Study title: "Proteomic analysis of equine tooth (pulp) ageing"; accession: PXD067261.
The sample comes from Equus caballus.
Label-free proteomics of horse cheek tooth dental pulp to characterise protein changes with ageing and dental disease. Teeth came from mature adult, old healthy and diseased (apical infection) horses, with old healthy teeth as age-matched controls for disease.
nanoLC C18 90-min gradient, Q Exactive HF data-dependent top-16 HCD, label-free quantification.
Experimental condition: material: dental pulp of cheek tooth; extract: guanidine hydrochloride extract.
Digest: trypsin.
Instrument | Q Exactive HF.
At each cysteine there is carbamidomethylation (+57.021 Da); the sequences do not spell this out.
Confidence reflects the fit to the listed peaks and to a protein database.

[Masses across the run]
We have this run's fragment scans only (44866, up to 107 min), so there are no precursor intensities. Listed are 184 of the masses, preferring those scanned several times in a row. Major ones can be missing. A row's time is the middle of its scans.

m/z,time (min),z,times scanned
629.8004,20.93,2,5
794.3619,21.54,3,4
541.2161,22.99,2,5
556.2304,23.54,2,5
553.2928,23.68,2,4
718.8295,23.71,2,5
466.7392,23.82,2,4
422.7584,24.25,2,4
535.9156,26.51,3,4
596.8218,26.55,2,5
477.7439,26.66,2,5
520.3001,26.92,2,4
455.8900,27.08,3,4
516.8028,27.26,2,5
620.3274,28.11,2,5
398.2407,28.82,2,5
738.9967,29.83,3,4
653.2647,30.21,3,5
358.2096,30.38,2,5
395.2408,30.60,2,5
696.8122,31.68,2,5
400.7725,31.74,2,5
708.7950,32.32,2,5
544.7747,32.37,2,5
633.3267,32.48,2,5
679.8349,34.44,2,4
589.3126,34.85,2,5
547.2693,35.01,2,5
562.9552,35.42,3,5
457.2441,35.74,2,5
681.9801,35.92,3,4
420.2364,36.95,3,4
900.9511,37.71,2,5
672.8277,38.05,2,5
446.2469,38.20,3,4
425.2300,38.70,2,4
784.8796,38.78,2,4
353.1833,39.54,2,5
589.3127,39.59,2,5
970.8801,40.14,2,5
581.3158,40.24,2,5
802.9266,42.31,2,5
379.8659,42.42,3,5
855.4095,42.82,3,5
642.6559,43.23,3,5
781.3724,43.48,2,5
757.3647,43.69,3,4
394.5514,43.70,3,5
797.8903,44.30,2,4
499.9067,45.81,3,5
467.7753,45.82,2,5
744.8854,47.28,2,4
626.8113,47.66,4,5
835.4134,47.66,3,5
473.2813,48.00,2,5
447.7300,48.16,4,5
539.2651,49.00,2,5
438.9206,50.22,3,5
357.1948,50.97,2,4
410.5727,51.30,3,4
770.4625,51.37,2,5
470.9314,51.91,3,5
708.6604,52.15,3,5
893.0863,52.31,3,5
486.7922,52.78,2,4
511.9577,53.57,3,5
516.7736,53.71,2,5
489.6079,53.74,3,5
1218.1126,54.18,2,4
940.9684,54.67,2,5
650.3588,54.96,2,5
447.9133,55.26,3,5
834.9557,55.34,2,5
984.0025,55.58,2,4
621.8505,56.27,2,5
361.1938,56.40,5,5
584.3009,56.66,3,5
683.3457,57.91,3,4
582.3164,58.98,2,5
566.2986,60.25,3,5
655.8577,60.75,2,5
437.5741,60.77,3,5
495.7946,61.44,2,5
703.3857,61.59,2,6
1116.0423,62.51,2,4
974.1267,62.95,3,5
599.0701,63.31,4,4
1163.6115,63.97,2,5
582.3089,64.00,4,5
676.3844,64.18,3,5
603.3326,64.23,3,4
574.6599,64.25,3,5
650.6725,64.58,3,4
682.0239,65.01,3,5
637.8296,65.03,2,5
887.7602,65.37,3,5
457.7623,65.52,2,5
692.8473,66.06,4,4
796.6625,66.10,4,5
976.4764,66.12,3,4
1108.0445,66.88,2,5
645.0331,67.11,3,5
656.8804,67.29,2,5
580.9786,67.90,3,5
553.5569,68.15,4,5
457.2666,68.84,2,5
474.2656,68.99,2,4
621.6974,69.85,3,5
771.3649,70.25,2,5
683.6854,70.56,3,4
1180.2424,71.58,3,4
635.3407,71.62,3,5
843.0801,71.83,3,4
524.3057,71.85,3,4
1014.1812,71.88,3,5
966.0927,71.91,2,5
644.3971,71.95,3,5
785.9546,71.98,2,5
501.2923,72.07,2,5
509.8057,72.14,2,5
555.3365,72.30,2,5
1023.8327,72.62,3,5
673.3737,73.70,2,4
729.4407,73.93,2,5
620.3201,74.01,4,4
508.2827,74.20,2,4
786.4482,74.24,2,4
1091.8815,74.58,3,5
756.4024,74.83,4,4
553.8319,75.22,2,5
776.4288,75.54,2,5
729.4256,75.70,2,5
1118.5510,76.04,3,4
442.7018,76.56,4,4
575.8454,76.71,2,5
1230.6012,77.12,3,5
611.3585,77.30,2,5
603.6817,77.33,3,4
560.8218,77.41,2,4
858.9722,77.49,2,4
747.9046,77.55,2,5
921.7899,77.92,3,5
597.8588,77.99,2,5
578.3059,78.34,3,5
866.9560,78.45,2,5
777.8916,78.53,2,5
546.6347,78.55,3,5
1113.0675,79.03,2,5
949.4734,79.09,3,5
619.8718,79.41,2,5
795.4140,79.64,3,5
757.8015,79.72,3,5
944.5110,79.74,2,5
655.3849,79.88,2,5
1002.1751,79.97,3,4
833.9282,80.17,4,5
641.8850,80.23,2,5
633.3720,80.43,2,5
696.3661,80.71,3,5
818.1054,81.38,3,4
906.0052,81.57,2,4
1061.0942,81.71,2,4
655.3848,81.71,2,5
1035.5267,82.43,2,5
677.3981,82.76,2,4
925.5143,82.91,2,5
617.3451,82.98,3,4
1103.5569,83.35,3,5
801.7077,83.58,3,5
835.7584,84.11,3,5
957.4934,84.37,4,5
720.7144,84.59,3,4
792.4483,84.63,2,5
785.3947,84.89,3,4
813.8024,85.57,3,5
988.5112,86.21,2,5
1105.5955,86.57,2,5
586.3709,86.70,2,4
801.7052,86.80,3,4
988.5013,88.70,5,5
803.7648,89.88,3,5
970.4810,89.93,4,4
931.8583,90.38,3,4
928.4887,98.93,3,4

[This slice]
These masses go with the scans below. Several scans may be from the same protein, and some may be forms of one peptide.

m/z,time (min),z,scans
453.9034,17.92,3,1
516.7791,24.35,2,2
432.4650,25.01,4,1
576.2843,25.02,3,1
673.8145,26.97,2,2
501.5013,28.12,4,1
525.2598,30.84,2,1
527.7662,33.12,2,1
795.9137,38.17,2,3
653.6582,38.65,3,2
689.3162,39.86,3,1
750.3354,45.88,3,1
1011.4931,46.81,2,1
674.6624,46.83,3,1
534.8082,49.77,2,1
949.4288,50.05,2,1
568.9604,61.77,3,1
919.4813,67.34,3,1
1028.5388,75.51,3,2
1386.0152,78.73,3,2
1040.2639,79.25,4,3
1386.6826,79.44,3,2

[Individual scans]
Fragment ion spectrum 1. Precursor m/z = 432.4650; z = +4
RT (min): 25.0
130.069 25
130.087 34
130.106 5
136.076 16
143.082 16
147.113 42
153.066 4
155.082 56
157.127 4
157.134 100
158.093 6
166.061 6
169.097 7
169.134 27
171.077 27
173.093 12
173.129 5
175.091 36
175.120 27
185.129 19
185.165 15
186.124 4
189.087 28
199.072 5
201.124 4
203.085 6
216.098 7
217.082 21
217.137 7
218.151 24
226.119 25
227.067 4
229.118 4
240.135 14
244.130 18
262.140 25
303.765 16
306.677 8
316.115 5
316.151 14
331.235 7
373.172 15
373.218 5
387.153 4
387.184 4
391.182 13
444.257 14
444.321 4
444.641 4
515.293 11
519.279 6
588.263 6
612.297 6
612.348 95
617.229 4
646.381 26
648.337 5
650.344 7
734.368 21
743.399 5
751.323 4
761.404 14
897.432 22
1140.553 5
Interpretation: ALMAAEDKYSQKEDK (confidence 0.99)
From: Tropomyosin 1 (TPM1, A0A3Q2GX84)
Assignments: 130.087 y1-17, 136.076 immonium Y, 147.113 y1, 157.134 a2, 185.129 b2, 244.130 y2-18, 262.140 y2, 316.115 int AED, 373.172 y3-18, 387.153 int AAED, 391.182 y3, 519.279 y4, 734.368 y6, 897.432 y7, 1140.553 y9
Likely also present: GPVPAAPTR, 2+, precursor 433.25. Ions: 155.082 b2, 175.120 y1, 373.218 y3, 444.257 y4, 515.293 y5, 612.348 y6

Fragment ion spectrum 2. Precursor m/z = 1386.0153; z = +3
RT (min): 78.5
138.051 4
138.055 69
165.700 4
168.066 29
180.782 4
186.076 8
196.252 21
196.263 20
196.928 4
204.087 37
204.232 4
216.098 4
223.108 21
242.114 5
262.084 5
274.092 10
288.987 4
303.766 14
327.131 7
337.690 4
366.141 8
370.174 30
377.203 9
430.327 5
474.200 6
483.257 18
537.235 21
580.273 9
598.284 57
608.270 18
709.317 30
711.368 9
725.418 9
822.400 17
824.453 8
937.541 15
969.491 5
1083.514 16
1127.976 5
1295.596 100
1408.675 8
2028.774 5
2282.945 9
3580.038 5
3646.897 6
Interpretation: SYPGSQLDILIDQGKEDQFLSDGQLLPDNFITACTEK (confidence 0.60); alternatively something else (confidence 0.40)
From: S-formylglutathione hydrolase (ESD, F6XS05), if the peptide is right
Assignments: 223.108 a2, 242.114 int PGS, 327.131 int PDN, 370.174 int PGSQ, 377.203 y3, 474.200 b5-18, 483.257 int PGSQL, 537.235 y4, 598.284 int PGSQLD, 608.270 y5, 709.317 y6, 822.400 y7, 1083.514 y9, 1295.596 y11, 1408.675 y12

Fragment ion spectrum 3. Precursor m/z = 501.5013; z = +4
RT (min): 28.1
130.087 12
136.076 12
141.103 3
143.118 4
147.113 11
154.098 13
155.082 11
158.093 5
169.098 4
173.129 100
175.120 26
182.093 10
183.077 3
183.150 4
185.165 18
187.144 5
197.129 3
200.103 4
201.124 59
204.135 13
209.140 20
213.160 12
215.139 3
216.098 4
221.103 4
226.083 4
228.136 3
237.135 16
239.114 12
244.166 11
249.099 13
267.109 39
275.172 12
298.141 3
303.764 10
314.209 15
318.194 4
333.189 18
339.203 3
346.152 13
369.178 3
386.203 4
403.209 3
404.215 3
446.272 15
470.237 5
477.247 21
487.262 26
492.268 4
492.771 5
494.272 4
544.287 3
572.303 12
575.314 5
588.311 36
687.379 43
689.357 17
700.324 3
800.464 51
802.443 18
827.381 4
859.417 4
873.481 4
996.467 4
Interpretation: HEPLQPPAHHSAEPAEAGK (confidence 0.99)
From: Methyl-CpG-binding protein 2 (MECP2, A0A5F5PI60)
Assignments: 130.087 y1-17, 147.113 y1, 204.135 y2, 239.114 a2, 249.099 b2-18, 267.109 b2, 275.172 y3, 298.141 int AEP, 339.203 int PLQ, 346.152 b3-18, 369.178 int AEPA, 386.203 y4-18, 403.209 int PPAH, 404.215 y4, 477.247 b4, 572.303 y6, 859.417 y9, 996.467 y10
Likely also present: TVIVTPSQR, 2+, precursor 500.79. Ions: 175.120 y1, 201.124 b2, 314.209 b3, 487.262 y4, 588.311 y5, 687.379 y6, 800.464 y7

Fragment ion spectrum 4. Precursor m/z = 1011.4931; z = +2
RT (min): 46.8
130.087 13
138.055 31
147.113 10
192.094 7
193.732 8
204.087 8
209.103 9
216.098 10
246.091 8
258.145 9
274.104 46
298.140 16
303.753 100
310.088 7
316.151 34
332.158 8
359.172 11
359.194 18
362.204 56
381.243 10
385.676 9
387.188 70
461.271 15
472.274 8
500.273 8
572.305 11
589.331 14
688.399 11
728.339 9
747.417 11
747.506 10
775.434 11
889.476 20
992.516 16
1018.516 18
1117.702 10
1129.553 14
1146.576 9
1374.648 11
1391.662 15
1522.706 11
Interpretation: ISDAIMNMQENSVQVSQK (confidence 0.99)
From: Glypican 4 (GPC4, A0A3Q2GS47)
Assignments: 130.087 y1-17, 147.113 y1, 216.098 int SQ, 246.091 int MN, 258.145 y2-17, 274.104 int SDA, 298.140 b3-18, 316.151 b3, 359.194 a4, 362.204 y3, 387.188 b4, 461.271 y4, 500.273 b5, 572.305 y5-17, 589.331 y5, 688.399 y6, 775.434 y7, 889.476 y8, 1018.516 y9, 1129.553 y10-17, 1146.576 y10, 1391.662 y12, 1522.706 y13

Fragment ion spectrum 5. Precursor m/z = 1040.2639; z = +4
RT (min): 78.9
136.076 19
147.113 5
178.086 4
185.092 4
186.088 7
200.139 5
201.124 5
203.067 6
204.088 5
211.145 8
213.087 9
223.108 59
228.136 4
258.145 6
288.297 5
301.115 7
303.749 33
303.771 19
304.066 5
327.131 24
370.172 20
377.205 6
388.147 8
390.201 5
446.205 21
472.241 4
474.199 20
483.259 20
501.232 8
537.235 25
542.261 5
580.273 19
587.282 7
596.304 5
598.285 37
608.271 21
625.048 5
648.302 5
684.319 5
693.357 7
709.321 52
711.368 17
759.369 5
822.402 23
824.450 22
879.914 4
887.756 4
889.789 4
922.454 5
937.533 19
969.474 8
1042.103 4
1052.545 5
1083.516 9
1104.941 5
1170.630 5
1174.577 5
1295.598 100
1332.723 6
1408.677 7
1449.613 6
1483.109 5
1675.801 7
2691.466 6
Interpretation: SYPGSQLDILIDQGKEDQFLSDGQLLPDNFITACTEK as its M+2 isotope (confidence 0.85); alternatively something else (confidence 0.15)
From: S-formylglutathione hydrolase (ESD, F6XS05)
Assignments: 136.076 immonium Y, 147.113 y1, 185.092 int PD-28, 186.088 int QG, 201.124 int LS, 203.067 int SD, 211.145 int LP, 213.087 int PD, 223.108 a2, 258.145 y2-18, 301.115 int DQG, 327.131 int PDN, 370.172 int PGSQ, 377.205 y3, 388.147 int SDGQ, 446.205 int ITAC, 474.199 b5-18, 483.259 int PGSQL, 501.232 int KEDQ, 537.235 y4, 542.261 y9^2, 587.282 int PDNFI, 598.285 int PGSQLD, 608.271 y5, 648.302 y11^2, 709.321 y6, 822.402 y7, 969.474 y8, 1083.516 y9, 1295.598 y11, 1408.677 y12

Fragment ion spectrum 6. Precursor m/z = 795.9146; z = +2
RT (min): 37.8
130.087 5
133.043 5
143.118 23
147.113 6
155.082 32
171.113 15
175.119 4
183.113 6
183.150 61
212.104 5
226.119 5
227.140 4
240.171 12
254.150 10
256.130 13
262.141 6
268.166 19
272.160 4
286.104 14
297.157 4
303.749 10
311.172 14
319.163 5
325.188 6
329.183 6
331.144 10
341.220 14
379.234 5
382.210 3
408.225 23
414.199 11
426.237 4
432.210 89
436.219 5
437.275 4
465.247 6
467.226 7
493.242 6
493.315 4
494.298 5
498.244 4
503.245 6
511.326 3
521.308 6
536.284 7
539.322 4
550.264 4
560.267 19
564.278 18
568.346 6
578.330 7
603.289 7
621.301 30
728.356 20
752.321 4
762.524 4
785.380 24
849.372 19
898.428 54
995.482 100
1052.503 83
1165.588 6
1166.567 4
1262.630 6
Interpretation: no reliable match

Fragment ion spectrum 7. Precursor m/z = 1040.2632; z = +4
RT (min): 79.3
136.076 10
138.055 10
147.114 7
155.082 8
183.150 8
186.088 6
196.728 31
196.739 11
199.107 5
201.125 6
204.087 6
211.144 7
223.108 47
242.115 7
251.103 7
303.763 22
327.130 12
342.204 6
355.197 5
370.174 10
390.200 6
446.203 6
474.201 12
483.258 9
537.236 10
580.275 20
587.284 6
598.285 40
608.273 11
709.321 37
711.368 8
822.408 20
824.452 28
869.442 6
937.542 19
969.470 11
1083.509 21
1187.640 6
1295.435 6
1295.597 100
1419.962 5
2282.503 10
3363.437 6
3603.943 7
Interpretation: SYPGSQLDILIDQGKEDQFLSDGQLLPDNFITACTEK as its M+2 isotope (confidence 0.85); alternatively something else (confidence 0.15)
From: S-formylglutathione hydrolase (ESD, F6XS05)
Assignments: 136.076 immonium Y, 147.114 y1, 155.082 int PG, 183.150 int LP-28, 186.088 int QG, 201.125 int LS, 211.144 int LP, 223.108 a2, 242.115 int PGS, 251.103 b2, 327.130 int PDN, 342.204 int LDI, 370.174 int PGSQ, 474.201 b5-18, 483.258 int PGSQL, 537.236 y4, 587.284 int PDNFI, 598.285 int PGSQLD, 608.273 y5, 709.321 y6, 822.408 y7, 969.470 y8, 1083.509 y9, 1187.640 b11, 1295.597 y11

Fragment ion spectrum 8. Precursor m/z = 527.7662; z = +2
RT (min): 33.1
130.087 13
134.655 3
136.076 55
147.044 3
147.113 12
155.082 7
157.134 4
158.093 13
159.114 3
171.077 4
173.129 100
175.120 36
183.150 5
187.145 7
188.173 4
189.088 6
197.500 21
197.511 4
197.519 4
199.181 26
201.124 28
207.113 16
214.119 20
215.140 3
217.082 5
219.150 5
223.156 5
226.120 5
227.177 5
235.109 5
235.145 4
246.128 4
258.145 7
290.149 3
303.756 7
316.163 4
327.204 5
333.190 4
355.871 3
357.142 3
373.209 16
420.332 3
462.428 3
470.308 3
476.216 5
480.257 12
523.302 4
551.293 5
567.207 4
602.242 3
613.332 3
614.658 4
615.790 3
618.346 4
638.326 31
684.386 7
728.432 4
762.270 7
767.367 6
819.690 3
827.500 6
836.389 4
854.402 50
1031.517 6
Interpretation: SLSESAFSAR (confidence 0.99)
From: Glypican 4 (GPC4, A0A3Q2GS47)
Assignments: 158.093 y1-17, 173.129 a2, 175.120 y1, 189.088 int SE-28, 201.124 b2, 207.113 int FS-28, 217.082 int SE, 235.109 int FS, 316.163 y3-17, 333.190 y3, 480.257 y4, 551.293 y5, 638.326 y6, 767.367 y7, 836.389 y8-18, 854.402 y8

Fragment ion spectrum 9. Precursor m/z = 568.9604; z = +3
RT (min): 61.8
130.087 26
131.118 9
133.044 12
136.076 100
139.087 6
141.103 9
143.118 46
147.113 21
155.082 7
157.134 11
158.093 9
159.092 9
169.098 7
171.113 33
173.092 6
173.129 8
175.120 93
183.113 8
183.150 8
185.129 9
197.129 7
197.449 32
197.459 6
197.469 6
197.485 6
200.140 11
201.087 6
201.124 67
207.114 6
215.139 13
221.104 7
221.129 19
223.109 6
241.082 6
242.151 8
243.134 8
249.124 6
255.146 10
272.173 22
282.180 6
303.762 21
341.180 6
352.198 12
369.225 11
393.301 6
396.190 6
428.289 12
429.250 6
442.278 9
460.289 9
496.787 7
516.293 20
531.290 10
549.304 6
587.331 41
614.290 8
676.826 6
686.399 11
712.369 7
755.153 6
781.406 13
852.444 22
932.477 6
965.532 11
Interpretation: PVAPPSYCFVAFPPR (confidence 0.99)
From: Secernin 1 (SCRN1, A0A9L0TL03)
Assignments: 133.044 immonium C(cam), 136.076 immonium Y, 158.093 y1-17, 175.120 y1, 197.129 b2, 255.146 y2-17, 272.173 y2, 352.198 y3-17, 369.225 y3, 516.293 y4, 531.290 b6-18, 549.304 b6, 587.331 y5, 686.399 y6, 712.369 b7

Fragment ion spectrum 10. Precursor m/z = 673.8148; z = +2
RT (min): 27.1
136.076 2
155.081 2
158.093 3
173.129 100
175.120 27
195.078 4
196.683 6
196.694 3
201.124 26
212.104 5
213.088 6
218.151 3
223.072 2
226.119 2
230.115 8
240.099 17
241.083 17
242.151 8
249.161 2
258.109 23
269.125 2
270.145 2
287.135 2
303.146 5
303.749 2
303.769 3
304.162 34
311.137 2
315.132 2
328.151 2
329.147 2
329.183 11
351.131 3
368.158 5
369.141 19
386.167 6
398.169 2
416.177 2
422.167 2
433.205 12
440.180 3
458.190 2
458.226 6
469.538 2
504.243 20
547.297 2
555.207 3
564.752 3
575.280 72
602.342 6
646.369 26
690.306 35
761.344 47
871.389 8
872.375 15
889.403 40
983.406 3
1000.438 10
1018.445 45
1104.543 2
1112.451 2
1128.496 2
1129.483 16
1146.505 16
Interpretation: SLQEQADAAEER (confidence 0.99)
From: Tropomyosin 1 (TPM1, A0A3Q2GX84)
Assignments: 158.093 y1-17, 173.129 a2, 175.120 y1, 201.124 b2, 230.115 int QE-28, 240.099 int QE-18, 242.151 int LQ, 258.109 int QE, 287.135 y2-17, 304.162 y2, 311.137 int EQA-18, 315.132 int QAD, 329.147 int EQA, 329.183 b3, 368.158 int QEQ-18, 386.167 int QEQ, 416.177 y3-17, 433.205 y3, 458.226 b4, 504.243 y4, 564.752 y10-18^2, 575.280 y5, 690.306 y6, 761.344 y7, 871.389 y8-18, 872.375 y8-17, 889.403 y8, 1000.438 y9-18, 1018.445 y9, 1128.496 y10-18, 1129.483 y10-17, 1146.505 y10

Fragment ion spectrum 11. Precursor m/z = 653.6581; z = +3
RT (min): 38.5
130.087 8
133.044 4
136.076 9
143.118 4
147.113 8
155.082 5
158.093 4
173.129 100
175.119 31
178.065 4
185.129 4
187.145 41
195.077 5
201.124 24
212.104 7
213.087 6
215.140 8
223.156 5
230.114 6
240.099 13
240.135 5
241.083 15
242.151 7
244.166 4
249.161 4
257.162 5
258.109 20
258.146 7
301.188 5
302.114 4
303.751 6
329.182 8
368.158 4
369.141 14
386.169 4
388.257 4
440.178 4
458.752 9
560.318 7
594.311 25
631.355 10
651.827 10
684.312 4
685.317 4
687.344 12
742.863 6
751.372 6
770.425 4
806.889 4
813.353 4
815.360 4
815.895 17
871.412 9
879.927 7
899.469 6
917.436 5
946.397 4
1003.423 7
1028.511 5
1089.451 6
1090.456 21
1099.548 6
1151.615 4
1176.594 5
Relative to scan 10, the neutral mass is about 612.34 Da heavier. Shared peaks include scan 10's b2, b3 and y1.
Interpretation: SLQEQADAAEERAGSLQR (confidence 0.99)
From: Tropomyosin 1 (TPM1, A0A3Q2GX84)
Assignments: 158.093 y1-17, 173.129 a2, 175.119 y1, 201.124 b2, 230.114 int QE-28, 240.099 int QE-18, 240.135 int GSL-18, 242.151 int LQ, 258.109 int QE, 258.146 int GSL, 301.188 a3, 329.182 b3, 368.158 int QEQ-18, 386.169 int QEQ, 458.752 y8^2, 560.318 y5, 594.311 y11^2, 631.355 y6, 651.827 y12^2, 687.344 y13^2, 742.863 y14-17^2, 751.372 y14^2, 770.425 y7-17, 806.889 y15-18^2, 815.895 y15^2, 871.412 y16-17^2, 879.927 y16^2, 899.469 y8-17, 1028.511 y9-17, 1099.548 y10-17

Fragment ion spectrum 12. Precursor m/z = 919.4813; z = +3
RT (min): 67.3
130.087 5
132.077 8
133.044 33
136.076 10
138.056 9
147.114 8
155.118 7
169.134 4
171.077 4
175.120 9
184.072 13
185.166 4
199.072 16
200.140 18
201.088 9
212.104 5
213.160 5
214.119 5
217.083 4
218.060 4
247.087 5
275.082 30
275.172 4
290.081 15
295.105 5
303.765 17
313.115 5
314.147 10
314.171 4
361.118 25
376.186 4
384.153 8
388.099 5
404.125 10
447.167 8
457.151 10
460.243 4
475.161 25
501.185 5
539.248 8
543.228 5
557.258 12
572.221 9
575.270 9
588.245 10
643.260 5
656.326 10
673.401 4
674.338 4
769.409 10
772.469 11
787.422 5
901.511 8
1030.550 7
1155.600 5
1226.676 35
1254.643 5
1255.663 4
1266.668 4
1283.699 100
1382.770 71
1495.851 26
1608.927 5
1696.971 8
Interpretation: GGCEAIVDTGTSLIVGPVEEVRELQK (confidence 0.99)
From: Cathepsin D (CTSD, A0A3Q2KW49)
Assignments: 130.087 y1-17, 133.044 immonium C(cam), 147.114 y1, 185.166 int IV-28, 199.072 int DT-18, 201.088 int EA, 213.160 int IV, 217.083 int DT, 218.060 int GC, 247.087 a3, 275.082 b3, 275.172 y2, 290.081 int CE, 314.171 int EAI, 361.118 int CEA, 404.125 b4, 447.167 a5, 457.151 b5-18, 475.161 b5, 588.245 b6, 673.401 y5, 772.469 y6, 901.511 y7, 1030.550 y8, 1226.676 y10, 1266.668 y11-17, 1283.699 y11, 1382.770 y12, 1495.851 y13, 1608.927 y14

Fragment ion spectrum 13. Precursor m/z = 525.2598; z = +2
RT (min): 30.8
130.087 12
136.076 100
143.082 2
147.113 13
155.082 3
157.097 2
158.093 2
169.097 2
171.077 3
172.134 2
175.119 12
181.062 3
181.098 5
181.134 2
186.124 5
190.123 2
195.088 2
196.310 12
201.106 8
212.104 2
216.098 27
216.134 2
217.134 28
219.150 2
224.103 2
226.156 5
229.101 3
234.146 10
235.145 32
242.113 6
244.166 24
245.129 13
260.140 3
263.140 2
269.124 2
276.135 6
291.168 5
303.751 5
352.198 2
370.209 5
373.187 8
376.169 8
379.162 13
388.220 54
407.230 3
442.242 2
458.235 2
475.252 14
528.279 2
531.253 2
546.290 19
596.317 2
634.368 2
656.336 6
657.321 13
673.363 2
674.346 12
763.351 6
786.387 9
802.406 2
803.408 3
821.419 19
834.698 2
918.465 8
Interpretation: MPFQASPGSK (confidence 0.99)
From: Methyl-CpG-binding protein 2 (MECP2, A0A5F5PI60)
Assignments: 130.087 y1-17, 147.113 y1, 201.106 a2, 216.134 y2-18, 224.103 int SPG-18, 229.101 b2, 234.146 y2, 242.113 int SPG, 291.168 y3, 370.209 y4-18, 373.187 int PFQ, 376.169 b3, 388.220 y4, 475.252 y5, 528.279 y6-18, 531.253 int PFQAS, 546.290 y6, 656.336 y7-18, 657.321 y7-17, 674.346 y7, 803.408 y8-18, 821.419 y8, 918.465 y9

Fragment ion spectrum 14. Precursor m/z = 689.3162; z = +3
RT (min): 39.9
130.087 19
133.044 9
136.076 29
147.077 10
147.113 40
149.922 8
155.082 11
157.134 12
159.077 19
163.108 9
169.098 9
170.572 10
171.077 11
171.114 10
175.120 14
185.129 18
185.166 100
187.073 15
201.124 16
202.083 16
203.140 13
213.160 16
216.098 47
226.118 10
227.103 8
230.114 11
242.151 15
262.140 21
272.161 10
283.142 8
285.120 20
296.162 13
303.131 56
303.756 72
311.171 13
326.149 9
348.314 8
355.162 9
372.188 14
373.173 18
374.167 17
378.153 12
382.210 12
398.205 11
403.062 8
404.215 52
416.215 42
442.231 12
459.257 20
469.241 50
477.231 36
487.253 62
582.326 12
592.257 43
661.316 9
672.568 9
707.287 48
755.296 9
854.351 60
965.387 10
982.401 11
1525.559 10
Interpretation: IVNNGHSFNVEFDDSQDK as its M+1 isotope (confidence 0.70); alternatively IVNN[Deamidated]GHSFNVEFDDSQDK (confidence 0.15); alternatively something else (confidence 0.15)
Deamidation and a 13C precursor both add about 1 Da.
From: Carbonic anhydrase (CA2, F6YS25)
Assignments (best match): 130.087 y1-17, 147.113 y1, 185.166 a2, 213.160 b2, 230.114 y4-18^2, 262.140 y2, 372.188 y3-18, 373.173 y3-17, 477.231 y4, 592.257 y5, 707.287 y6, 854.351 y7, 965.387 y8-18

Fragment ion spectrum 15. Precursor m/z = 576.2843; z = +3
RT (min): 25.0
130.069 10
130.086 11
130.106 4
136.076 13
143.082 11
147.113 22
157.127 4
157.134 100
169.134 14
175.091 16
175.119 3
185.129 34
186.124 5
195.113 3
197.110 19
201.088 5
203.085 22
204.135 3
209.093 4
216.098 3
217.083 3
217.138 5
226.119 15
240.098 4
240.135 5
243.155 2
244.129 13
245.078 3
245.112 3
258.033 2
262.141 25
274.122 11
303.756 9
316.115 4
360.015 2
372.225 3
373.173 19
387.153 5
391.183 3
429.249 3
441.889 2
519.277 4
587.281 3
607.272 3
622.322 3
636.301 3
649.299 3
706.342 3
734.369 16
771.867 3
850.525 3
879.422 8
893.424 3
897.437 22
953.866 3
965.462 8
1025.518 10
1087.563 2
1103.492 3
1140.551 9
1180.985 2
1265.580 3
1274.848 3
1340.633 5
The same neutral mass as scan 1, at another charge and at about the same time. Recurring here: that scan's b2, y1, y2, y3, y4, y6, y7 and y9.
Interpretation: ALMAAEDKYSQKEDK (confidence 0.99)
From: Tropomyosin 1 (TPM1, A0A3Q2GX84)
Assignments: 130.086 y1-17, 136.076 immonium Y, 143.082 int AA, 147.113 y1, 157.134 a2, 175.091 int MA-28, 185.129 b2, 201.088 int AE, 203.085 int MA, 216.098 int SQ, 217.083 int ED-28, 244.129 y2-18, 245.078 int ED, 245.112 y2-17, 262.141 y2, 274.122 int MAA, 316.115 int AED, 373.173 y3-18, 387.153 int AAED, 391.183 y3, 519.277 y4, 587.281 b6, 706.342 y12^2, 734.369 y6, 771.867 y13^2, 879.422 y7-18, 897.437 y7, 1025.518 y8, 1140.551 y9, 1340.633 y11

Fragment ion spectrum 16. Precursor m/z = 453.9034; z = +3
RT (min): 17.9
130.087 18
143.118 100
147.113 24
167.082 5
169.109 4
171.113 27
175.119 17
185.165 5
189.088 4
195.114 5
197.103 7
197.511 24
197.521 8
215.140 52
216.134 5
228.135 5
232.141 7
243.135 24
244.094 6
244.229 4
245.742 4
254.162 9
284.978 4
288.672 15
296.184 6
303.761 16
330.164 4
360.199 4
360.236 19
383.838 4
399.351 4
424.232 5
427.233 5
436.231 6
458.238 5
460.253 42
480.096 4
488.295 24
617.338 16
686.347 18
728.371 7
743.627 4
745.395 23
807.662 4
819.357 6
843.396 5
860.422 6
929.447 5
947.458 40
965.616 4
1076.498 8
Interpretation: AVIESDQEQGRK (confidence 0.99)
From: Secernin 1 (SCRN1, A0A9L0TL03)
Assignments: 130.087 y1-17, 143.118 a2, 147.113 y1, 171.113 b2, 215.140 int IE-28, 243.135 int IE, 244.094 int DQ, 330.164 int IES, 360.236 y3, 488.295 y4, 617.338 y5, 728.371 y6-17, 745.395 y6, 843.396 y7-17, 860.422 y7, 929.447 y8-18, 947.458 y8, 1076.498 y9

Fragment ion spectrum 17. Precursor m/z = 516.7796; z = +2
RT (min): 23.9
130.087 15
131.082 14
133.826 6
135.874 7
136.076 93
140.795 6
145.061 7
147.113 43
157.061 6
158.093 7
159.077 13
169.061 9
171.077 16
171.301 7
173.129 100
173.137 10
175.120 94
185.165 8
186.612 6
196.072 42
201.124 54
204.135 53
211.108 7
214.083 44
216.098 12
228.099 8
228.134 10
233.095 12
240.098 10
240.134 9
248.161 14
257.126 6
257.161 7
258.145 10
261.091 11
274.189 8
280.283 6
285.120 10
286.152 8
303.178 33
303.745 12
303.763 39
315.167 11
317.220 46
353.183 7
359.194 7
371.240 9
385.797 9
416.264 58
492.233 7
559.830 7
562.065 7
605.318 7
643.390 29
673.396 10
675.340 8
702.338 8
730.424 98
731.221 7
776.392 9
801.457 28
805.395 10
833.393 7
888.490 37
Interpretation: GSSASQVLQR (confidence 0.99)
From: Solute carrier family 25 member 3 (SLC25A3, F7D0U2)
Assignments: 145.061 b2, 158.093 y1-17, 175.120 y1, 214.083 b3-18, 285.120 b4-18, 286.152 y2-17, 303.178 y2, 315.167 int SQV, 416.264 y3, 643.390 y5, 730.424 y6, 801.457 y7, 888.490 y8

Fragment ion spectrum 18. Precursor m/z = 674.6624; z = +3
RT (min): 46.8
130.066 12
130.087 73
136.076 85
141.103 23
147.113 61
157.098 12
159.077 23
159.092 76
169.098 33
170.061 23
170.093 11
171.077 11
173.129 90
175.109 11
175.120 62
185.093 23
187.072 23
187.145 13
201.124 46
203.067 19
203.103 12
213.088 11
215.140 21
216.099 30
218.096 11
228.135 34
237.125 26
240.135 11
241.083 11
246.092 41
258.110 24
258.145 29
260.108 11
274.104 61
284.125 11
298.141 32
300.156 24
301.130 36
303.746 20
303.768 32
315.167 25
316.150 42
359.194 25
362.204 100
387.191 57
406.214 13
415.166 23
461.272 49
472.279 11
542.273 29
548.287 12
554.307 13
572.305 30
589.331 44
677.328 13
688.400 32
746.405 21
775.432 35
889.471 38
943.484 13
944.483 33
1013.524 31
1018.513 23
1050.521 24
Same neutral mass as scan 4, in a different charge state and at about the same time. The peaks in common include scan 4's y1, y3, y4, y5, y6, y7, y8 and y9.
Interpretation: ISDAIMNMQENSVQVSQK (confidence 0.99)
From: Glypican 4 (GPC4, A0A3Q2GS47)
Assignments: 130.087 y1-17, 147.113 y1, 173.129 a2, 201.124 b2, 258.145 y2-17, 274.104 int SDA, 298.141 b3-18, 300.156 int DAI, 315.167 int SVQ, 316.150 b3, 359.194 a4, 362.204 y3, 387.191 b4, 461.272 y4, 572.305 y5-17, 589.331 y5, 688.400 y6, 775.432 y7, 889.471 y8, 1018.513 y9

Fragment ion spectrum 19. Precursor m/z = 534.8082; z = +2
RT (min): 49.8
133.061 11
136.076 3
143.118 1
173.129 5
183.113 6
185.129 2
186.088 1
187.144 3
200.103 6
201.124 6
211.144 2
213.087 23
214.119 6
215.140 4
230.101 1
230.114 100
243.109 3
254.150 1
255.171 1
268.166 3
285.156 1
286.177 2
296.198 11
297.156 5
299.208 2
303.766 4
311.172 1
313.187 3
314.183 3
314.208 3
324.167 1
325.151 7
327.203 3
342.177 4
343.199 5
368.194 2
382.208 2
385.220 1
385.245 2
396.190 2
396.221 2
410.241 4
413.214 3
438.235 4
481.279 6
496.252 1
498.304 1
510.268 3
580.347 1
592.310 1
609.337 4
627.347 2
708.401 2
Interpretation: TQVIEHITK (confidence 0.85); alternatively something else (confidence 0.15)
From: Transcription factor HIVEP3 (HIVEP3, A0A9L0TEW8)
Assignments: 187.144 int IT-28, 213.087 b2-17, 215.140 int IT, 230.114 b2, 311.172 b3-18, 314.183 y5^2, 481.279 y4-17, 498.304 y4, 609.337 y5-18, 627.347 y5

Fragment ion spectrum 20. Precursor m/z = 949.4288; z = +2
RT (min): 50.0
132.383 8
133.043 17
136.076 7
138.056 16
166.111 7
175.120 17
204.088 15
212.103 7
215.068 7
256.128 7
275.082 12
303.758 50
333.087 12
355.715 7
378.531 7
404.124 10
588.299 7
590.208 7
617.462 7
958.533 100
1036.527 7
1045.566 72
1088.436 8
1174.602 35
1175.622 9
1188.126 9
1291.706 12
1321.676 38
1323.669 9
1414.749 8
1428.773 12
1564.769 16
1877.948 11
Interpretation: N[Deamidated]GCGGEFESPASSTQVLR as its M+1 isotope (confidence 0.90)
From: Integrin beta (ITGB5, A0A3Q2L7X7)
Assignments: 133.043 immonium C(cam), 175.120 y1, 256.128 int SPA, 275.082 int GCG, 333.087 b3, 404.124 int CGGE, 958.533 y9, 1045.566 y10, 1174.602 y11, 1321.676 y12, 1564.769 y15

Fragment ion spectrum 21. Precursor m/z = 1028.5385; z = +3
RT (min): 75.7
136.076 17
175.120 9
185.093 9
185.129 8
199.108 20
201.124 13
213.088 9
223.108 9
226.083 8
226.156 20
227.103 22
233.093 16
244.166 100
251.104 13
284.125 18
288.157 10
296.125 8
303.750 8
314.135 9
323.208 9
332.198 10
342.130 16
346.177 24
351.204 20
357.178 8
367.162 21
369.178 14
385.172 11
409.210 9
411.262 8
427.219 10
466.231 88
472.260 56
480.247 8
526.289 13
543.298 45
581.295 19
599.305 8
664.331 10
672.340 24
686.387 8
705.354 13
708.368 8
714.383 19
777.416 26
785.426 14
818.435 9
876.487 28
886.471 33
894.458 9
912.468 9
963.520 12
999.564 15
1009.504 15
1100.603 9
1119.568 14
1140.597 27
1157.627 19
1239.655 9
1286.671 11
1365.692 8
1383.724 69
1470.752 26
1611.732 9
Interpretation: QPNIQVPEILVTEEPDRLDTEPEPPPK as its M+3 isotope (confidence 0.30); alternatively something else (confidence 0.70)
From: Transcription factor HIVEP3 (HIVEP3, A0A9L0TEW8), if the peptide is right
Assignments: 226.156 y2-18, 244.166 y2, 323.208 y3-18, 581.295 b5, 777.416 b7, 894.458 y8, 1009.504 y9

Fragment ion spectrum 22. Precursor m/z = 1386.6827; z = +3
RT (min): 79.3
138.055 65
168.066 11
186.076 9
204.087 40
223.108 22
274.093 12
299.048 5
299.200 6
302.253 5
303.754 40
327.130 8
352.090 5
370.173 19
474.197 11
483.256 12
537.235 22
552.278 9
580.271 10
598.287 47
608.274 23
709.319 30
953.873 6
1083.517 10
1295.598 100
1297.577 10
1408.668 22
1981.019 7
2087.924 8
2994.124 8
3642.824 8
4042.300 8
Interpretation: SYPGSQLDILIDQGKEDQFLSDGQLLPDNFITACTEK as its M+2 isotope (confidence 0.55); alternatively something else (confidence 0.45)
From: S-formylglutathione hydrolase (ESD, F6XS05), if the peptide is right
Assignments: 223.108 a2, 327.130 int PDN, 370.173 int PGSQ, 474.197 b5-18, 483.256 int PGSQL, 537.235 y4, 598.287 int PGSQLD, 608.274 y5, 709.319 y6, 1083.517 y9, 1295.598 y11, 1408.668 y12

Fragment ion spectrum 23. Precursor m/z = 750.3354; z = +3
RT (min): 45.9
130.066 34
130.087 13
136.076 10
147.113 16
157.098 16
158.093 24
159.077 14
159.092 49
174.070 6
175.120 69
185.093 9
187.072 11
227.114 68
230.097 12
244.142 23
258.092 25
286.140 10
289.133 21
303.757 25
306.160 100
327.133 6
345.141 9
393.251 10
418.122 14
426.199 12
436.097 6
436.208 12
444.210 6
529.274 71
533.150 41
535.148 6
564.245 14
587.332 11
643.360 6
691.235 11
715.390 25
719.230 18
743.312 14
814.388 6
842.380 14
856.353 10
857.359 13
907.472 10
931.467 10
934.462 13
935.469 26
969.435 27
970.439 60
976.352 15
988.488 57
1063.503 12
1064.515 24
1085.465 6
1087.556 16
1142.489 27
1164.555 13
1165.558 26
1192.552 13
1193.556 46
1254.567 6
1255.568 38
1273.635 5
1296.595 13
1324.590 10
Interpretation: VGTGEPCCDWVGSEGAGHFVK (confidence 0.99)
From: 6-phosphogluconate dehydrogenase, decarboxylating (PGD, A0A9L0TPP8)
Assignments: 130.087 y1-17, 147.113 y1, 157.098 b2, 159.092 immonium W, 393.251 y3, 426.199 b5-18, 444.210 b5, 587.332 y5, 715.390 y7, 931.467 y9, 976.352 b9, 988.488 y10, 1087.556 y11, 1273.635 y12
Likely also present: SRLGDLYEEEMR, 2+, precursor 749.35. Ions: 175.120 y1, 244.142 b2, 306.160 y2, 529.274 b5, 564.245 y4, 856.353 y6, 934.462 b8, 969.435 y7, 1063.503 b9, 1192.552 b10, 1254.567 y10

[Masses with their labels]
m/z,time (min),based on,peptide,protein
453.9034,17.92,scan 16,AVIESDQEQGRK,SCRN1
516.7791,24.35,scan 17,GSSASQVLQR,SLC25A3
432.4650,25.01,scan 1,ALMAAEDKYSQKEDK,TPM1
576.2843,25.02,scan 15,ALMAAEDKYSQKEDK,TPM1
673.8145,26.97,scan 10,SLQEQADAAEER,TPM1
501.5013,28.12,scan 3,HEPLQPPAHHSAEPAEAGK,MECP2
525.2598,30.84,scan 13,MPFQASPGSK,MECP2
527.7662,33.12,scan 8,SLSESAFSAR,GPC4
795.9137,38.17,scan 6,unassigned,-
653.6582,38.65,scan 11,SLQEQADAAEERAGSLQR,TPM1
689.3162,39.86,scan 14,IVNNGHSFNVEFDDSQDK as its M+1 isotope (uncertain),CA2
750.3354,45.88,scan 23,VGTGEPCCDWVGSEGAGHFVK,PGD
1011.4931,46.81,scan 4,ISDAIMNMQENSVQVSQK,GPC4
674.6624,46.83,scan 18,ISDAIMNMQENSVQVSQK,GPC4
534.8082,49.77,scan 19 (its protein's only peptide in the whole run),TQVIEHITK,HIVEP3 (rests on one peptide)
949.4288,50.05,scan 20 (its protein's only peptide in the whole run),N[Deamidated]GCGGEFESPASSTQVLR as its M+1 isotope,ITGB5 (rests on one peptide)
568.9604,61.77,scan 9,PVAPPSYCFVAFPPR,SCRN1
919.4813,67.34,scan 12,GGCEAIVDTGTSLIVGPVEEVRELQK,CTSD
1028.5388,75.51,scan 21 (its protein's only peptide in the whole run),QPNIQVPEILVTEEPDRLDTEPEPPPK as its M+3 isotope (only a guess),"HIVEP3, if the peptide is right (rests on one peptide)"
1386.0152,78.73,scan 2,SYPGSQLDILIDQGKEDQFLSDGQLLPDNFITACTEK (uncertain),"ESD, if the peptide is right"
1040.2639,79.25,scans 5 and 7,SYPGSQLDILIDQGKEDQFLSDGQLLPDNFITACTEK as its M+2 isotope,ESD
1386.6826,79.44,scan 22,SYPGSQLDILIDQGKEDQFLSDGQLLPDNFITACTEK as its M+2 isotope (uncertain),"ESD, if the peptide is right"

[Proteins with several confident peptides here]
- Scans 1, 10, 11 and 15: 3 peptides of Tropomyosin 1 (TPM1, A0A3Q2GX84). These scans cover residues 16-33 and 170-184 of its 245 residues.
- Scans 3 and 13: 2 peptides of Methyl-CpG-binding protein 2 (MECP2, A0A5F5PI60). These scans cover residues 55-73 and 236-245 of its 498 residues.
- Scans 4, 8 and 18: 2 peptides of Glypican 4 (GPC4, A0A3Q2GS47). These scans cover residues 319-336 and 355-364 of its 556 residues.
- Scans 9 and 16: 2 peptides of Secernin 1 (SCRN1, A0A9L0TL03). These scans cover residues 22-36 and 376-387 of its 434 residues.